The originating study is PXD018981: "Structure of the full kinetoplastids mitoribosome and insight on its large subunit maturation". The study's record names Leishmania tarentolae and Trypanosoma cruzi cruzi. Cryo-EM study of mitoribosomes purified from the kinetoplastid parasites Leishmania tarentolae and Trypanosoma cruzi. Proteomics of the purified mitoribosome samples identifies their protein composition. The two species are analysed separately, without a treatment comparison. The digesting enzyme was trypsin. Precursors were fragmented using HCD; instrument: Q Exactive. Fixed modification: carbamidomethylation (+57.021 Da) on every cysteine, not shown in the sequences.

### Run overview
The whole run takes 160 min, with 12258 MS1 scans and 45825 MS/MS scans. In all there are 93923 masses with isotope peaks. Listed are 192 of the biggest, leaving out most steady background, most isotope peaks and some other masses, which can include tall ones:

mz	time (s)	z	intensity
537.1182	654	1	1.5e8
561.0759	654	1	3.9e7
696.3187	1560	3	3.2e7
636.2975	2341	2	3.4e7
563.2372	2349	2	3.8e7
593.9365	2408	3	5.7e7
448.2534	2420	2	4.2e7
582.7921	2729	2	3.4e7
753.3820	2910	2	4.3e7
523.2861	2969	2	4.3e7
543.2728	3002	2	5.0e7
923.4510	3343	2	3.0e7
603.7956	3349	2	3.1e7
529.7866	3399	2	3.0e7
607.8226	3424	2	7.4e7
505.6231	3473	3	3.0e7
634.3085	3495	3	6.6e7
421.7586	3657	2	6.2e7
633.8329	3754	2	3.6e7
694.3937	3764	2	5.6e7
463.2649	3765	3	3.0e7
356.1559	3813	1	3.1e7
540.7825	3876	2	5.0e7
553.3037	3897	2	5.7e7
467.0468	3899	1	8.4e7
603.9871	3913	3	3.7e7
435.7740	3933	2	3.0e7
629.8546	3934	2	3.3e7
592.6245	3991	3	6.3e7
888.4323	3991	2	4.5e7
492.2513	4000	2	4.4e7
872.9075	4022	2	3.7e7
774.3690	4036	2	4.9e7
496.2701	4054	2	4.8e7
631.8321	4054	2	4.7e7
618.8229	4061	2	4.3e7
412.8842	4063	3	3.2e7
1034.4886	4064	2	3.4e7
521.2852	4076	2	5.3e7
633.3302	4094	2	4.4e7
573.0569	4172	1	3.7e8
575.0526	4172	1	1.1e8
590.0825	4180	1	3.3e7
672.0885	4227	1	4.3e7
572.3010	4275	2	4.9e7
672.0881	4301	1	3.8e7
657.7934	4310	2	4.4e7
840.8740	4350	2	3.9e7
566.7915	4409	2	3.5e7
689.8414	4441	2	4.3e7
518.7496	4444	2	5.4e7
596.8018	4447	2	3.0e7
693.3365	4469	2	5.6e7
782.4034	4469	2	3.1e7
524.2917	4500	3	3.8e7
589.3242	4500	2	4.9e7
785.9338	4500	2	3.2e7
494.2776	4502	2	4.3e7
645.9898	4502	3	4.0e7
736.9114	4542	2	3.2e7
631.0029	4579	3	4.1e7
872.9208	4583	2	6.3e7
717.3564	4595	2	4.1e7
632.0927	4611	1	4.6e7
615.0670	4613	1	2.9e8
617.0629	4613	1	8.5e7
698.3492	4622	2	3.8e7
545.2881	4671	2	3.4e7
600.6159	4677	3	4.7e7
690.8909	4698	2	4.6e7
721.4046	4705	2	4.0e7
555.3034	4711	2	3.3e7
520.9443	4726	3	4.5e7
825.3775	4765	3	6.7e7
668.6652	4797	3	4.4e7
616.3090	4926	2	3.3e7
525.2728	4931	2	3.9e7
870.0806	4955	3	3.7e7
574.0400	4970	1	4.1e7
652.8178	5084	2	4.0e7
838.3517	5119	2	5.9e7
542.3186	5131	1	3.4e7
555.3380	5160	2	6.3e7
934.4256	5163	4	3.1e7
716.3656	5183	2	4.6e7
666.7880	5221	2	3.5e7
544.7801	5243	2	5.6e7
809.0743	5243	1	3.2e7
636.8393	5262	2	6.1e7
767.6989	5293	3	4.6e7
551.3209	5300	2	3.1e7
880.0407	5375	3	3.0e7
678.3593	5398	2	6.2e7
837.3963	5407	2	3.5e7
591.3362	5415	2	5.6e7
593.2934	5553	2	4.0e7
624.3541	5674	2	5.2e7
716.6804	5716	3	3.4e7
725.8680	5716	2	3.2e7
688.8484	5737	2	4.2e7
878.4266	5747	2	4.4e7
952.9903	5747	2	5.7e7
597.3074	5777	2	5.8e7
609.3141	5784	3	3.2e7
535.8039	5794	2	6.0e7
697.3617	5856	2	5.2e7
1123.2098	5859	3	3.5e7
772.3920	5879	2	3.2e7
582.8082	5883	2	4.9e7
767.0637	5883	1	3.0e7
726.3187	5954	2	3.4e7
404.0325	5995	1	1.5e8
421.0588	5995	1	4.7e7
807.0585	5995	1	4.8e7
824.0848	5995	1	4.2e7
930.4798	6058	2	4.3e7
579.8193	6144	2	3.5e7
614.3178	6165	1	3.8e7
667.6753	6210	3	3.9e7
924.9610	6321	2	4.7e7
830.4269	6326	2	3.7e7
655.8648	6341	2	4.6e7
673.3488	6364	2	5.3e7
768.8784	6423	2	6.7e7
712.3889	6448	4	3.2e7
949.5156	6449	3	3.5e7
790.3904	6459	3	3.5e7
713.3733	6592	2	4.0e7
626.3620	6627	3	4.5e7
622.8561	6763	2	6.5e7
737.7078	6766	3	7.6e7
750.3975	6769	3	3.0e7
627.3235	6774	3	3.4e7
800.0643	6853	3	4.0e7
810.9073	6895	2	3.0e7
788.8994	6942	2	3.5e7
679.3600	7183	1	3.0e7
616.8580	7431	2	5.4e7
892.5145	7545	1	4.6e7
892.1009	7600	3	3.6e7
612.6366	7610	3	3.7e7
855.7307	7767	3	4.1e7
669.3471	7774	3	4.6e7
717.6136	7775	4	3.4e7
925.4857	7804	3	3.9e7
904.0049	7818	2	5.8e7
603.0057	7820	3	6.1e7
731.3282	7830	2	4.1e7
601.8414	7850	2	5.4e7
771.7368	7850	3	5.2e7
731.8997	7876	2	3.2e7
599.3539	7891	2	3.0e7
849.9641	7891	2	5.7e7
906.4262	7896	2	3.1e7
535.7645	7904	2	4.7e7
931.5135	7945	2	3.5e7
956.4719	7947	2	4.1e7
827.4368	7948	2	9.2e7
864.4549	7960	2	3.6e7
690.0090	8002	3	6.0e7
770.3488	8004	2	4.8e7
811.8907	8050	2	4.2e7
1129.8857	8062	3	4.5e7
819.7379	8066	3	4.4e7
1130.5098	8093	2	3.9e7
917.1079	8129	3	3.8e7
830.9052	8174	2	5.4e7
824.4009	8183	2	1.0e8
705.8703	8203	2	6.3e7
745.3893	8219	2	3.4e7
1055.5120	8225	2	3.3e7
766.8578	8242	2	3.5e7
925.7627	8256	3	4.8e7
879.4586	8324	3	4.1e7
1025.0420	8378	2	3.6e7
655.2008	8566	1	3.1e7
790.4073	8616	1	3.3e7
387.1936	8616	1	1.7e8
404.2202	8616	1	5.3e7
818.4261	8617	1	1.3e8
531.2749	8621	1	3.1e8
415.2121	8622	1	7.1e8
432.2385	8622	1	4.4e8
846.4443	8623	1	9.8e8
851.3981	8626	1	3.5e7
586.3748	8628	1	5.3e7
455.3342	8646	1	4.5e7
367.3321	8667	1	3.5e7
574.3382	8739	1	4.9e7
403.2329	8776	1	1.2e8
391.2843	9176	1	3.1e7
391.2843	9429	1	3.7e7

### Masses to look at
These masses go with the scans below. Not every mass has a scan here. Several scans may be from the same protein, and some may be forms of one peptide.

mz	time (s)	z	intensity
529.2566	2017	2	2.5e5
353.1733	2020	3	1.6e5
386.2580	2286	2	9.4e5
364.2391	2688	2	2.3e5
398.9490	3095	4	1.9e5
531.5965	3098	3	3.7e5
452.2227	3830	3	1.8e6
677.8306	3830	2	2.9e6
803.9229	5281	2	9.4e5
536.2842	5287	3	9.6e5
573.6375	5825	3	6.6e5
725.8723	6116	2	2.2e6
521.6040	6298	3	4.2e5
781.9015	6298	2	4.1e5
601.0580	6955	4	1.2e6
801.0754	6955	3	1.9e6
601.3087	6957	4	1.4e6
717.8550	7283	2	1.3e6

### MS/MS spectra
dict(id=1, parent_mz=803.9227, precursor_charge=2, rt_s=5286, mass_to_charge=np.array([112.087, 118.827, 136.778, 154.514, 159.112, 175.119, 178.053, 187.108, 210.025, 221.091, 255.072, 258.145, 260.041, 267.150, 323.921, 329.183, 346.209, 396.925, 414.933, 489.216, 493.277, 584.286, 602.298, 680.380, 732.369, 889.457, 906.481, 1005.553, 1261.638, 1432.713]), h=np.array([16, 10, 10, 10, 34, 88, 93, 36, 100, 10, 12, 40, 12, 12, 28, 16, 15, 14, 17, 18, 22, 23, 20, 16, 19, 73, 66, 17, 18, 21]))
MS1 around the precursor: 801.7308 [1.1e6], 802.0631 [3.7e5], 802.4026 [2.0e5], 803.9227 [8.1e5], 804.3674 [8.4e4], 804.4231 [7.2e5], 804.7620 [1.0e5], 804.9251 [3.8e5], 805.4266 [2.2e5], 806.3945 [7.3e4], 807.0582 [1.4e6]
Assignment: SVAACLVPESYVRR
Probability correct: 99%
From: G domain-containing protein (LtaPh_3009700, A0A640KLT9)
Annotated peaks:
- 175.12: y1
- 889.46: y7-17
- 906.48: y7
- 258.15: b3
- 187.11: b2
- 159.11: a2
- 584.29: b6-18
- 1432.71: b13
- 602.30: b6
- 732.37: internal PESYVR
- 1261.64: y10-17
- 489.22: b5
- 1005.55: y8
- 680.38: y5
- 329.18: b4
- 112.09: Imm-R-17

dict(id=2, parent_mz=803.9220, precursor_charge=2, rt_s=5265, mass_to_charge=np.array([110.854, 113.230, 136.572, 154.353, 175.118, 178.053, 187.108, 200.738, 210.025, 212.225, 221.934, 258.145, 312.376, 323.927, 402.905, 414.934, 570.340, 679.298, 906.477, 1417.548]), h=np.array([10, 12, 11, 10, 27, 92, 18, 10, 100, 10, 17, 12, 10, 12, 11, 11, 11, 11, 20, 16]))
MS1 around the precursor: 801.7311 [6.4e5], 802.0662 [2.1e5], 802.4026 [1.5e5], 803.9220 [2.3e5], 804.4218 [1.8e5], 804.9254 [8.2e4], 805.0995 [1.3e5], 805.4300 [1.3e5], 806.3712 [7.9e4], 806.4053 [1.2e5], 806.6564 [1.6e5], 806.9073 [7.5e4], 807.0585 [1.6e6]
Same precursor as scan 1 and at about the same time. Recurring here: that scan's b2, b3, y1 and y7.
Assignment: SVAACLVPESYVRR
Probability correct: 90%
From: G domain-containing protein (LtaPh_3009700, A0A640KLT9)
Annotated peaks:
- 175.12: y1
- 906.48: y7
- 187.11: b2
- 258.15: b3

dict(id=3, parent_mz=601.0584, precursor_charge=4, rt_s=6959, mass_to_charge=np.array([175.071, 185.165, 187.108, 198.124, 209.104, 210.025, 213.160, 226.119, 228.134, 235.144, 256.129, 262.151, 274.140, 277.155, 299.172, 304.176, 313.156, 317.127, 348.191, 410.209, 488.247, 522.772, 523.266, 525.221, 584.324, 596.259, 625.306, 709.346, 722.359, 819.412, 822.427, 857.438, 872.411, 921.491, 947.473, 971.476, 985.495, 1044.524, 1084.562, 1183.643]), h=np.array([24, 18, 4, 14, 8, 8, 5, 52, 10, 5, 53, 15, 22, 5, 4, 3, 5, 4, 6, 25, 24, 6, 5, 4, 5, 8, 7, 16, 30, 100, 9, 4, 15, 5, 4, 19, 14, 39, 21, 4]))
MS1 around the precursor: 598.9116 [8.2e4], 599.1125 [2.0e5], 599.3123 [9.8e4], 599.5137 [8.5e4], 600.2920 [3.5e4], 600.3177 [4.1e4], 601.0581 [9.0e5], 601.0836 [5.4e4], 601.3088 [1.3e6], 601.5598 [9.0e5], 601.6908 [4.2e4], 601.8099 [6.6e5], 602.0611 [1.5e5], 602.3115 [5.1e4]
Assignment: SSVINAMAHALYVPQPPHPESR
Probability correct: 90%
From: G domain-containing protein (LtaPh_3009700, A0A640KLT9)
Annotated peaks:
- 819.41: y7
- 256.13: b3-18
- 226.12: internal PQ
- 1044.52: y9
- 722.36: y6
- 410.21: y7^2+
- 488.25: y4
- 175.07: b2
- 274.14: b3
- 185.17: internal VI-28
- 262.15: y2
- 198.12: internal PQ-28
- 228.13: internal IN
- 209.10: y5^3+
- 625.31: y5
- 348.19: internal ALY
- 213.16: internal VI
- 277.16: internal LY
- 313.16: y5^2+
- 299.17: internal INA
- 317.13: internal NAM
- 947.47: y8
- 187.11: internal SV

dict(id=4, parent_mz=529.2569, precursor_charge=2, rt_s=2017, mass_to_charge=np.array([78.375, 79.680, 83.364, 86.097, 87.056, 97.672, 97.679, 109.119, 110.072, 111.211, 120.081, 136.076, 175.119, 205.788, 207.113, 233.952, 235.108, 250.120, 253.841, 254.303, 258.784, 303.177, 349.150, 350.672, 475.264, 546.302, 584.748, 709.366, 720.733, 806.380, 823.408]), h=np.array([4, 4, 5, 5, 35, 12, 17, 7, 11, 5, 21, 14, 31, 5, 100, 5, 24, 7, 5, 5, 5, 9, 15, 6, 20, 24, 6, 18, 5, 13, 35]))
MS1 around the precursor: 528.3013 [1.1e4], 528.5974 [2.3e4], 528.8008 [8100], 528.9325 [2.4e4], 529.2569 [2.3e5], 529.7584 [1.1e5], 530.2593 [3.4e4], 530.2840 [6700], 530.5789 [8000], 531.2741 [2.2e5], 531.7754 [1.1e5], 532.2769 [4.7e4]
Assignment: SFNYAGKDR
Probability correct: 99%
From: G domain-containing protein (LtaPh_3009700, A0A640KLT9)
Annotated peaks:
- 207.11: a2
- 87.06: Imm-N
- 823.41: y7
- 175.12: y1
- 546.30: y5
- 235.11: b2
- 120.08: Imm-F
- 475.26: y4
- 709.37: y6
- 349.15: b3
- 136.08: Imm-Y
- 806.38: y7-17

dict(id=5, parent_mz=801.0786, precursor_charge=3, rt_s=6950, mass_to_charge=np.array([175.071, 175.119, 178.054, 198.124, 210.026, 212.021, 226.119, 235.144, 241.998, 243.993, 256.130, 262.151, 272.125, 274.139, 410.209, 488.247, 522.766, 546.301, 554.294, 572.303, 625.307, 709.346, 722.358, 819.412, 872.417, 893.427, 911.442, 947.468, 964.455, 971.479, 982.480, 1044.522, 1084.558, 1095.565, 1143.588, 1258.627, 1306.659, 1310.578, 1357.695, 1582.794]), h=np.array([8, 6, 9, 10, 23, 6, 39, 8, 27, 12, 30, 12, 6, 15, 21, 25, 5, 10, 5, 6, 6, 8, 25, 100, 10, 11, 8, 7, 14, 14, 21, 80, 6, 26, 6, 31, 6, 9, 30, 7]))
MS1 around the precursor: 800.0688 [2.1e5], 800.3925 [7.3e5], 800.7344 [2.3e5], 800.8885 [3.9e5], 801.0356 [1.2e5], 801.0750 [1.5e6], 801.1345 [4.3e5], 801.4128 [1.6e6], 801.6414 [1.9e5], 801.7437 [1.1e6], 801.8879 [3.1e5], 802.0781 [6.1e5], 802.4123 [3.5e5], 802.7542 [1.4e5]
The same neutral mass as scan 3, in a different charge state and at about the same time. Shared peaks include scan 3's y2, y4, y5, y6, y7, y7^2+, y8 and y9.
Assignment: SSVINAMAHALYVPQPPHPESR
Probability correct: 99%
From: G domain-containing protein (LtaPh_3009700, A0A640KLT9)
Annotated peaks:
- 819.41: y7
- 1044.52: y9
- 226.12: internal PQ
- 1258.63: b12
- 256.13: b3-18
- 1357.70: b13
- 1095.57: b11
- 722.36: y6
- 488.25: y4
- 982.48: b10
- 410.21: y7^2+
- 274.14: b3
- 262.15: y2
- 893.43: b9-18
- 198.12: internal PQ-28
- 911.44: b9
- 175.07: b2
- 1582.79: b15
- 947.47: y8
- 1143.59: y10
- 625.31: y5
- 1306.66: y11
- 572.30: b6
- 175.12: y1
- 522.77: y9^2+
- 554.29: b6-18

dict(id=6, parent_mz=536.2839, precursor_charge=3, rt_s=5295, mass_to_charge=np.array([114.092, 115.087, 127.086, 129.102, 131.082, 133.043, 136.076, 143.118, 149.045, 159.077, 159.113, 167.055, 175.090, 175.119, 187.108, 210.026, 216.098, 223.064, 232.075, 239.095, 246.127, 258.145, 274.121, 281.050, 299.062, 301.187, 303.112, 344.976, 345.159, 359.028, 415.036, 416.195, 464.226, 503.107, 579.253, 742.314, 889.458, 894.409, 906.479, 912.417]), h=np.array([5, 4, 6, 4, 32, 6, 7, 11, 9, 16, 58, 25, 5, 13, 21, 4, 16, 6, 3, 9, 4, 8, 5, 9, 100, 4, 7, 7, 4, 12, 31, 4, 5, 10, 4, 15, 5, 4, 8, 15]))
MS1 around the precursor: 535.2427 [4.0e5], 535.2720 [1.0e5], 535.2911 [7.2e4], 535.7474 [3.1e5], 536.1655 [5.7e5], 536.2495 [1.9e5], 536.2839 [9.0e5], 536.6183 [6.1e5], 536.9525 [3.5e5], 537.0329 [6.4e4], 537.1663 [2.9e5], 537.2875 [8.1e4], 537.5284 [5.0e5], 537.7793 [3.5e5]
Same neutral mass as scan 2, in a different charge state. The peaks in common include that scan's b2, b3, y1 and y7.
Assignment: SVAACLVPESYVRR
Probability correct: 90%
From: G domain-containing protein (LtaPh_3009700, A0A640KLT9)
Annotated peaks:
- 159.11: a2
- 187.11: b2
- 175.12: y1
- 258.15: b3
- 906.48: y7
- 136.08: Imm-Y
- 303.11: internal AAC
- 133.04: Imm-C(cam)
- 889.46: y7-17
- 416.20: internal AACL
- 345.16: internal ACL

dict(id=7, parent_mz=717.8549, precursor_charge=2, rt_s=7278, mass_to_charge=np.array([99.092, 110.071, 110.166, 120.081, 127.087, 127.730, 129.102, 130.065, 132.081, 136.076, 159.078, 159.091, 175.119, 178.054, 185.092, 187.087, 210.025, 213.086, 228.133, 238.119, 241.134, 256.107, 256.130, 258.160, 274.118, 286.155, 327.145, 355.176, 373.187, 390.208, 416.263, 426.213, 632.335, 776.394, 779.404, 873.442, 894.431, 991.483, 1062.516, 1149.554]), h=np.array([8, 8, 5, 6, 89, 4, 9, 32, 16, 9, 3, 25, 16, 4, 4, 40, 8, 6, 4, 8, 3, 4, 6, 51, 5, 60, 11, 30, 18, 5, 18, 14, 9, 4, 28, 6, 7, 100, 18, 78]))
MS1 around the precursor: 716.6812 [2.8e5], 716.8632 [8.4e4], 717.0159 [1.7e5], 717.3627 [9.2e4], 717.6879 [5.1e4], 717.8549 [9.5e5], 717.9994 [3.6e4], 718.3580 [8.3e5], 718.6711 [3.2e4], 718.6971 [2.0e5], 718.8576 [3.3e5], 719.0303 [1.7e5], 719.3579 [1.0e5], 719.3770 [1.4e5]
Assignment: VWSAPDFTDQLR
Probability correct: 99%
From: G domain-containing protein (LtaPh_3009700, A0A640KLT9)
Annotated peaks:
- 991.48: y8
- 1149.55: y10
- 286.16: b2
- 258.16: a2
- 355.18: b3-18
- 779.40: y6
- 159.09: Imm-W
- 373.19: b3
- 416.26: y3
- 1062.52: y9
- 175.12: y1
- 426.21: b4-18
- 632.34: y5
- 238.12: internal SAP-18
- 894.43: y7
- 120.08: Imm-F
- 213.09: internal PD
- 256.13: internal SAP
- 274.12: internal WS
- 390.21: y6^2+
- 185.09: internal PD-28
- 256.11: internal WS-18
- 159.08: internal SA

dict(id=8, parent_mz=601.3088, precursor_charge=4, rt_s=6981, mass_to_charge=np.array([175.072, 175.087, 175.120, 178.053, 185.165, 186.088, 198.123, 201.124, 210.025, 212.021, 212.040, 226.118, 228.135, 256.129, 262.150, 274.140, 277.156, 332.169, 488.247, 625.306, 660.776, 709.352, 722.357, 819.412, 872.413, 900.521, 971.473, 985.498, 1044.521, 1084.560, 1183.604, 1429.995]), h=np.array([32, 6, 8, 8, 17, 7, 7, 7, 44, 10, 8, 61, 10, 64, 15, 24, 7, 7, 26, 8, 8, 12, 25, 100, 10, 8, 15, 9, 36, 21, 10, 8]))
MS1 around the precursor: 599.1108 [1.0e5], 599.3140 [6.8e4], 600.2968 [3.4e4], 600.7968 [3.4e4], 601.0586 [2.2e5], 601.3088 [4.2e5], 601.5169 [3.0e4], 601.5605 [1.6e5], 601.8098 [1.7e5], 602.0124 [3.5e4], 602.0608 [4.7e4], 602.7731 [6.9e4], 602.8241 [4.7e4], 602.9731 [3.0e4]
Assignment: SSVINAMAHALYVPQPPHPESR at M+1
Probability correct: 90%
From: G domain-containing protein (LtaPh_3009700, A0A640KLT9)
Annotated peaks:
- 819.41: y7
- 256.13: b3-18
- 226.12: internal PQ
- 1044.52: y9
- 175.07: b2
- 488.25: y4
- 722.36: y6
- 274.14: b3
- 262.15: y2
- 228.14: internal IN
- 625.31: y5
- 175.12: y1
- 277.16: internal LY
- 332.17: internal PPH
- 198.12: internal PQ-28
- 186.09: internal NA

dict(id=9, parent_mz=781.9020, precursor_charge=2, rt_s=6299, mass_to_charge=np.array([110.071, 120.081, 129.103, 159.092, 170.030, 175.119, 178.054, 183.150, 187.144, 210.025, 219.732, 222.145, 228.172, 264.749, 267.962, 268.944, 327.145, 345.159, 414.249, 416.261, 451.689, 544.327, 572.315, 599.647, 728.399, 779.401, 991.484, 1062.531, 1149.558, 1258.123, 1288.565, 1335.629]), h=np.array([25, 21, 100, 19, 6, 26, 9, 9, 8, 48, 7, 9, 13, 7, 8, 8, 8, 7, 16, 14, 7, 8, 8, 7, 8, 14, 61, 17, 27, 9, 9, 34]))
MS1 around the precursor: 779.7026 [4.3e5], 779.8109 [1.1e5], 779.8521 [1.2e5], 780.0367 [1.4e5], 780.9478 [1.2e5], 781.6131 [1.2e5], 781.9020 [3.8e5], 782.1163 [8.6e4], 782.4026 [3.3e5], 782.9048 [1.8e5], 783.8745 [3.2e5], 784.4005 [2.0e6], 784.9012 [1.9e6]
Against scan 7, this peptide measures about 128.09 Da heavier. The peaks in common include that scan's y1, y3, y6, y8, y9 and y10. Moved by the same mass: scan 7's b2 to 414.25 (b3 here).
Assignment: KVWSAPDFTDQLR
Probability correct: 99%
From: G domain-containing protein (LtaPh_3009700, A0A640KLT9)
Annotated peaks:
- 991.48: y8
- 1335.63: y11
- 1149.56: y10
- 175.12: y1
- 120.08: Imm-F
- 159.09: Imm-W
- 1062.53: y9
- 414.25: b3
- 416.26: y3
- 779.40: y6
- 228.17: b2
- 327.15: internal WSA-18
- 572.32: b5
- 544.33: a5
- 345.16: internal WSA

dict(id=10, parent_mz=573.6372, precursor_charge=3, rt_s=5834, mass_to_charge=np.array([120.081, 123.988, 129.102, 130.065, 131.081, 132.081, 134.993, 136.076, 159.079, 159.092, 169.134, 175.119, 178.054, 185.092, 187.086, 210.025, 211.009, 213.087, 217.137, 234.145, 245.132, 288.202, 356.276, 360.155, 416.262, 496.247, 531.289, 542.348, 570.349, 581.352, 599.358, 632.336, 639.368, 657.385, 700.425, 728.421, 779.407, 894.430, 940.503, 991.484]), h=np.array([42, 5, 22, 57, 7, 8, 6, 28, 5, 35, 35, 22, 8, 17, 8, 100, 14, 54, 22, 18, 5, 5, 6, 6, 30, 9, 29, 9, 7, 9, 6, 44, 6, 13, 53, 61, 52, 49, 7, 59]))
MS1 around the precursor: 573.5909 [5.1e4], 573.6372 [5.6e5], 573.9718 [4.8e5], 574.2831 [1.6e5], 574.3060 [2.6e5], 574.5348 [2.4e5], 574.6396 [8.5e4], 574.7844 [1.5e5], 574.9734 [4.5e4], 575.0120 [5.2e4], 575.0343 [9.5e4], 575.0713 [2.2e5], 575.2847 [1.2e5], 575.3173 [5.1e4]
Relative to scan 9, the neutral mass is about 156.10 Da heavier. Shared peaks include that scan's y1, y3, y6 and y8. Moved by the same mass: that scan's b3 to 570.35 (b4 here), b5 to 728.42 (b6 here).
Assignment: RKVWSAPDFTDQLR
Probability correct: 99%
From: G domain-containing protein (LtaPh_3009700, A0A640KLT9)
Annotated peaks:
- 728.42: b6
- 991.48: y8
- 213.09: internal PD
- 700.43: a6
- 779.41: y6
- 894.43: y7
- 632.34: y5
- 120.08: Imm-F
- 159.09: Imm-W
- 416.26: y3
- 531.29: y4
- 175.12: y1
- 185.09: internal PD-28
- 657.39: b5
- 496.25: y8^2+
- 940.50: b8
- 570.35: b4
- 356.28: a3
- 639.37: b5-18
- 360.16: internal PDF
- 288.20: y2

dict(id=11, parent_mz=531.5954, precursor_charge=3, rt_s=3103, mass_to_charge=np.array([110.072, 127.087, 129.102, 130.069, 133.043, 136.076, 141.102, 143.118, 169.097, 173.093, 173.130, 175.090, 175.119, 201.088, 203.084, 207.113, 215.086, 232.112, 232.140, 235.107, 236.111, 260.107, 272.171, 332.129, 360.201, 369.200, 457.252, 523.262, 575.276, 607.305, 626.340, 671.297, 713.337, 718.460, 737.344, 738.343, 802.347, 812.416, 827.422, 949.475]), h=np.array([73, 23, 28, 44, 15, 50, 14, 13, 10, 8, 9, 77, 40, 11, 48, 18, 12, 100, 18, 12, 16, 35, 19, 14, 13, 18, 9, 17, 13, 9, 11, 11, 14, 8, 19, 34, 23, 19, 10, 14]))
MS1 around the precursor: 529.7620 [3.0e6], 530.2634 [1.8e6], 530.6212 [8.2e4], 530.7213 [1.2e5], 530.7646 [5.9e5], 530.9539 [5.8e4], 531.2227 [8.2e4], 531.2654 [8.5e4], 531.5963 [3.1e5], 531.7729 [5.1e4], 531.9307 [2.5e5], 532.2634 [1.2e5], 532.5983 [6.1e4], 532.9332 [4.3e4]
Assignment: MAELQAHWEKHGR
Probability correct: 99%
From: G domain-containing protein (LtaPh_3009700, A0A640KLT9)
Annotated peaks:
- 175.09: a2
- 110.07: Imm-H
- 203.08: b2
- 175.12: y1
- 812.42: y6
- 232.14: y2
- 369.20: y3
- 949.48: y7
- 332.13: b3
- 626.34: y5

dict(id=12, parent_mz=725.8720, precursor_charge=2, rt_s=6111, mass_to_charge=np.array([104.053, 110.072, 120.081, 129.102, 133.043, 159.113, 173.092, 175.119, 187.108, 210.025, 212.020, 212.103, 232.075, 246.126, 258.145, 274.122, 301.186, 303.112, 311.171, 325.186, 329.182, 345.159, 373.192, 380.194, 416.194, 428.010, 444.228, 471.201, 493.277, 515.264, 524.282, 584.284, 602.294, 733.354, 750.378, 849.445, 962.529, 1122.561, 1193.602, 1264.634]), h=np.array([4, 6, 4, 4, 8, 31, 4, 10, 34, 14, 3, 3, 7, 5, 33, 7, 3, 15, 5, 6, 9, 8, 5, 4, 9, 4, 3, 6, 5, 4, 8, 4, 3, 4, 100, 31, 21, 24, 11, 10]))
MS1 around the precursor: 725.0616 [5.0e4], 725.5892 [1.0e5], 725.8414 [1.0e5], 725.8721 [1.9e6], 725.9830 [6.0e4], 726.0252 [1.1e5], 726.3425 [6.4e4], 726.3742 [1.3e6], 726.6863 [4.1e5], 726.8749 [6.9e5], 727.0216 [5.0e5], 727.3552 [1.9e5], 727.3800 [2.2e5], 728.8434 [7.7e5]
Against scan 2, the neutral mass is about 156.10 Da lighter. The peaks in common include that scan's b2, b3 and y1. Moved by the same mass: that scan's y7 to 750.38 (y6 here).
Assignment: SVAACLVPESYVR
Probability correct: 99%
From: G domain-containing protein (LtaPh_3009700, A0A640KLT9)
Annotated peaks:
- 750.38: y6
- 187.11: b2
- 258.15: b3
- 159.11: a2
- 849.45: y7
- 1122.56: y9
- 962.53: y8
- 303.11: internal AAC
- 1193.60: y10
- 175.12: y1
- 1264.63: y11
- 329.18: b4
- 416.19: internal AACL
- 345.16: internal ACL
- 524.28: y4
- 133.04: Imm-C(cam)
- 274.12: internal CL
- 232.08: internal AC
- 471.20: b5-18
- 311.17: b4-18
- 246.13: internal CL-28
- 373.19: internal CLV
- 733.35: y6-17
- 584.28: b6-18
- 301.19: a4
- 602.29: b6
- 444.23: internal ACLV

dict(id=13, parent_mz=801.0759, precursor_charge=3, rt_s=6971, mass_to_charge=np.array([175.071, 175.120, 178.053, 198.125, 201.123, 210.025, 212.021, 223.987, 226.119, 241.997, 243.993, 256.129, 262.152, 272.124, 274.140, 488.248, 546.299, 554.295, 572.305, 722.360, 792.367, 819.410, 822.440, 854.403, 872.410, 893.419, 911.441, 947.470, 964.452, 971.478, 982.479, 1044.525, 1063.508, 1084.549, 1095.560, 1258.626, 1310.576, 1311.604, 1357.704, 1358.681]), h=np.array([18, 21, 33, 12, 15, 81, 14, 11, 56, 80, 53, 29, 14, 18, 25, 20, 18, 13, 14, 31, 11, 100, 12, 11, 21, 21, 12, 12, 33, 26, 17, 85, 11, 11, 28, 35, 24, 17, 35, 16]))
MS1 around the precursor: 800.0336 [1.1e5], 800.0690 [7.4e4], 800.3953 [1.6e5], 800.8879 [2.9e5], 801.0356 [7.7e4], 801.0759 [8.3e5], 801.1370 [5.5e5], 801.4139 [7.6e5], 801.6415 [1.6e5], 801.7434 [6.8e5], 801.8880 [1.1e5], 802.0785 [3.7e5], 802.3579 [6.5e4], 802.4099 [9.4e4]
Same neutral mass as scan 3, in a different charge state and at about the same time. The peaks in common include scan 3's b2, b3, y2, y4, y6, y7, y8 and y9.
Assignment: SSVINAMAHALYVPQPPHPESR
Probability correct: 99%
From: G domain-containing protein (LtaPh_3009700, A0A640KLT9)
Annotated peaks:
- 819.41: y7
- 1044.53: y9
- 226.12: internal PQ
- 1258.63: b12
- 1357.70: b13
- 722.36: y6
- 256.13: b3-18
- 1095.56: b11
- 274.14: b3
- 175.12: y1
- 488.25: y4
- 175.07: b2
- 982.48: b10
- 572.31: b6
- 262.15: y2
- 554.30: b6-18
- 911.44: b9
- 947.47: y8
- 198.13: internal PQ-28

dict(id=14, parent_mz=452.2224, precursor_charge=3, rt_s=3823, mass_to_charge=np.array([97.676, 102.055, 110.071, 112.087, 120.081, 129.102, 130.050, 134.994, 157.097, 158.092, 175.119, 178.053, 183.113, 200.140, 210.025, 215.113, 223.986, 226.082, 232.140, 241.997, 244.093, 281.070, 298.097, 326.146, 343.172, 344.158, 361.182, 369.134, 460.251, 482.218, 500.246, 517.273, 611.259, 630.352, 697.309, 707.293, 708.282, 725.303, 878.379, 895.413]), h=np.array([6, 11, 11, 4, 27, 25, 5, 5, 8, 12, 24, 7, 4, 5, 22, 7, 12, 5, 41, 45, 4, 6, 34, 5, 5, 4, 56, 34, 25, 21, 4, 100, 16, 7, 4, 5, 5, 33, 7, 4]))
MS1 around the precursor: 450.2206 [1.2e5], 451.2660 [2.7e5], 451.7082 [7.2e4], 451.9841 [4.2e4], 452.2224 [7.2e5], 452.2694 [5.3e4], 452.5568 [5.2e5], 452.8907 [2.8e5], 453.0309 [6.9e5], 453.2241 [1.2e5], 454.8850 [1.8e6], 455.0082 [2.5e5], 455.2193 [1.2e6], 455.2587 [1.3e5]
Assignment: CHALENLGVEGR
Probability correct: 99%
From: G domain-containing protein (LtaPh_3009700, A0A640KLT9)
Annotated peaks:
- 517.27: y5
- 361.18: y3
- 232.14: y2
- 298.10: b2
- 369.13: b3
- 725.30: b6
- 460.25: y4
- 129.10: internal GV-28
- 175.12: y1
- 482.22: b4
- 611.26: b5
- 158.09: y1-17
- 110.07: Imm-H
- 102.06: Imm-E
- 157.10: internal GV
- 215.11: y2-17
- 878.38: b8-17
- 630.35: y6
- 708.28: b6-17
- 343.17: y3-18
- 226.08: internal EN-18
- 707.29: b6-18
- 112.09: Imm-R-17
- 344.16: y3-17
- 244.09: internal EN
- 895.41: b8
- 500.25: y5-17
- 697.31: a6

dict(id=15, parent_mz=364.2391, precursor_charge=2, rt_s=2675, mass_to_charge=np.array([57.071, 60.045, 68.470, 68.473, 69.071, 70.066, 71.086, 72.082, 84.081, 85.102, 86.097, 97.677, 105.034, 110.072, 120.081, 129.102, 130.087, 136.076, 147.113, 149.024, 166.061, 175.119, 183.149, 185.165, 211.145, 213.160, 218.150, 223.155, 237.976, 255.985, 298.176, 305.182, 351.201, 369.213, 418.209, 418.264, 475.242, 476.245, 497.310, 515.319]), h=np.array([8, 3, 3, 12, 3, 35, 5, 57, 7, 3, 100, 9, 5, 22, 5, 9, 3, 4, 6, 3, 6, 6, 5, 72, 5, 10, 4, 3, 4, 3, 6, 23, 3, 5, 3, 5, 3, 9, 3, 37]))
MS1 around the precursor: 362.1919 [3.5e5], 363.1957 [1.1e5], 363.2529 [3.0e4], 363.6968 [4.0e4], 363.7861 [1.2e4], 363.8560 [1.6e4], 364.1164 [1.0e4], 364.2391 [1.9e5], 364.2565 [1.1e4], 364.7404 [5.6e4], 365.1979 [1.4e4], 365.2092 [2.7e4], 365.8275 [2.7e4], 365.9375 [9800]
Assignment: VIPLSAK
Probability correct: 75%
Other candidates: VIPISAK (prob. 10%)
The I/L forms fit the peaks equally well.
From: G domain-containing protein (LtaPh_3009700, A0A640KLT9)
Annotated peaks, assuming the first:
- 86.10: Imm-L/I
- 185.17: a2
- 72.08: Imm-V
- 515.32: y5
- 70.07: Imm-P
- 305.18: y3
- 213.16: b2
- 129.10: y1-18
- 84.08: Imm-K-17
- 298.18: internal PLS
- 147.11: y1
- 183.15: internal IP-28
- 369.21: internal PLSA
- 418.26: y4
- 211.15: internal IP
- 218.15: y2
- 497.31: y5-18
- 130.09: y1-17
- 60.05: Imm-S

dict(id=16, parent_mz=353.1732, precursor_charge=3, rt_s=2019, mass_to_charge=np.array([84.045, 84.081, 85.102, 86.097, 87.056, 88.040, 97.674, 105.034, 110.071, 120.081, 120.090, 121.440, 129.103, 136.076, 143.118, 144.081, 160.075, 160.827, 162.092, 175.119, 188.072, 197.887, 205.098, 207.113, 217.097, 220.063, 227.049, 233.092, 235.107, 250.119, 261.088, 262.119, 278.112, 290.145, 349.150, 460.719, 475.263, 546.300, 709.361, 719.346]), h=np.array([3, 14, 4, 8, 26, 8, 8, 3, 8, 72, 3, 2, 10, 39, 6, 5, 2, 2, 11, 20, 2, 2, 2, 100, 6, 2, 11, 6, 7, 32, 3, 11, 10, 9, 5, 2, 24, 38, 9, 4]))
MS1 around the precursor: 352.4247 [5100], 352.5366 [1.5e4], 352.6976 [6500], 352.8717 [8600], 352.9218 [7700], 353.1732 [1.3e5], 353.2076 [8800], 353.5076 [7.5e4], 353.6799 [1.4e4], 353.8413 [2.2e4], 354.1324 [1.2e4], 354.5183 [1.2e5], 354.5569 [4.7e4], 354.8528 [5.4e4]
The same neutral mass as scan 4, at another charge and at about the same time. Shared peaks include scan 4's b2, b3, y1, y4, y5 and y6.
Assignment: SFNYAGKDR
Probability correct: 99%
From: G domain-containing protein (LtaPh_3009700, A0A640KLT9)
Annotated peaks:
- 207.11: a2
- 120.08: Imm-F
- 136.08: Imm-Y
- 546.30: y5
- 250.12: internal NY-28
- 87.06: Imm-N
- 475.26: y4
- 175.12: y1
- 84.08: Imm-K-17
- 262.12: internal FN
- 278.11: internal NY
- 709.36: y6
- 290.15: y2
- 88.04: Imm-D
- 235.11: b2
- 217.10: b2-18
- 349.15: b3

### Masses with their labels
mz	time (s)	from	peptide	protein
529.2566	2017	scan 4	SFNYAGKDR	G domain-containing protein (A0A640KLT9)
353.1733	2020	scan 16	SFNYAGKDR	G domain-containing protein (A0A640KLT9)
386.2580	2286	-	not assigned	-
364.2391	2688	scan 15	VIPLSAK (I or L uncertain)	G domain-containing protein (A0A640KLT9)
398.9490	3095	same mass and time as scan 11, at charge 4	MAELQAHWEKHGR	G domain-containing protein (A0A640KLT9)
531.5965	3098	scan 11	MAELQAHWEKHGR	G domain-containing protein (A0A640KLT9)
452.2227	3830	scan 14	CHALENLGVEGR	G domain-containing protein (A0A640KLT9)
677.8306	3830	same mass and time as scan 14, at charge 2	CHALENLGVEGR	G domain-containing protein (A0A640KLT9)
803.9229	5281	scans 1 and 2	SVAACLVPESYVRR	G domain-containing protein (A0A640KLT9)
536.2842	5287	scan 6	SVAACLVPESYVRR	G domain-containing protein (A0A640KLT9)
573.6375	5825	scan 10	RKVWSAPDFTDQLR	G domain-containing protein (A0A640KLT9)
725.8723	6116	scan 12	SVAACLVPESYVR	G domain-containing protein (A0A640KLT9)
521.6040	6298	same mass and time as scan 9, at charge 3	KVWSAPDFTDQLR	G domain-containing protein (A0A640KLT9)
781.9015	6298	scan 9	KVWSAPDFTDQLR	G domain-containing protein (A0A640KLT9)
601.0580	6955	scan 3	SSVINAMAHALYVPQPPHPESR	G domain-containing protein (A0A640KLT9)
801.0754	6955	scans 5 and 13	SSVINAMAHALYVPQPPHPESR	G domain-containing protein (A0A640KLT9)
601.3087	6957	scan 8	SSVINAMAHALYVPQPPHPESR at M+1	G domain-containing protein (A0A640KLT9)
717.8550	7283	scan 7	VWSAPDFTDQLR	G domain-containing protein (A0A640KLT9)

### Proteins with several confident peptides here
- Scans 1, 2, 3, 4, 5, 6, 7, 8, 9, 10, 11, 12, 13, 14, 15 and 16: 10 peptides of G domain-containing protein (LtaPh_3009700, A0A640KLT9). These scans cover residues 404-416, 447-472, 522-544, 563-569 and 609-630 of its 997 residues.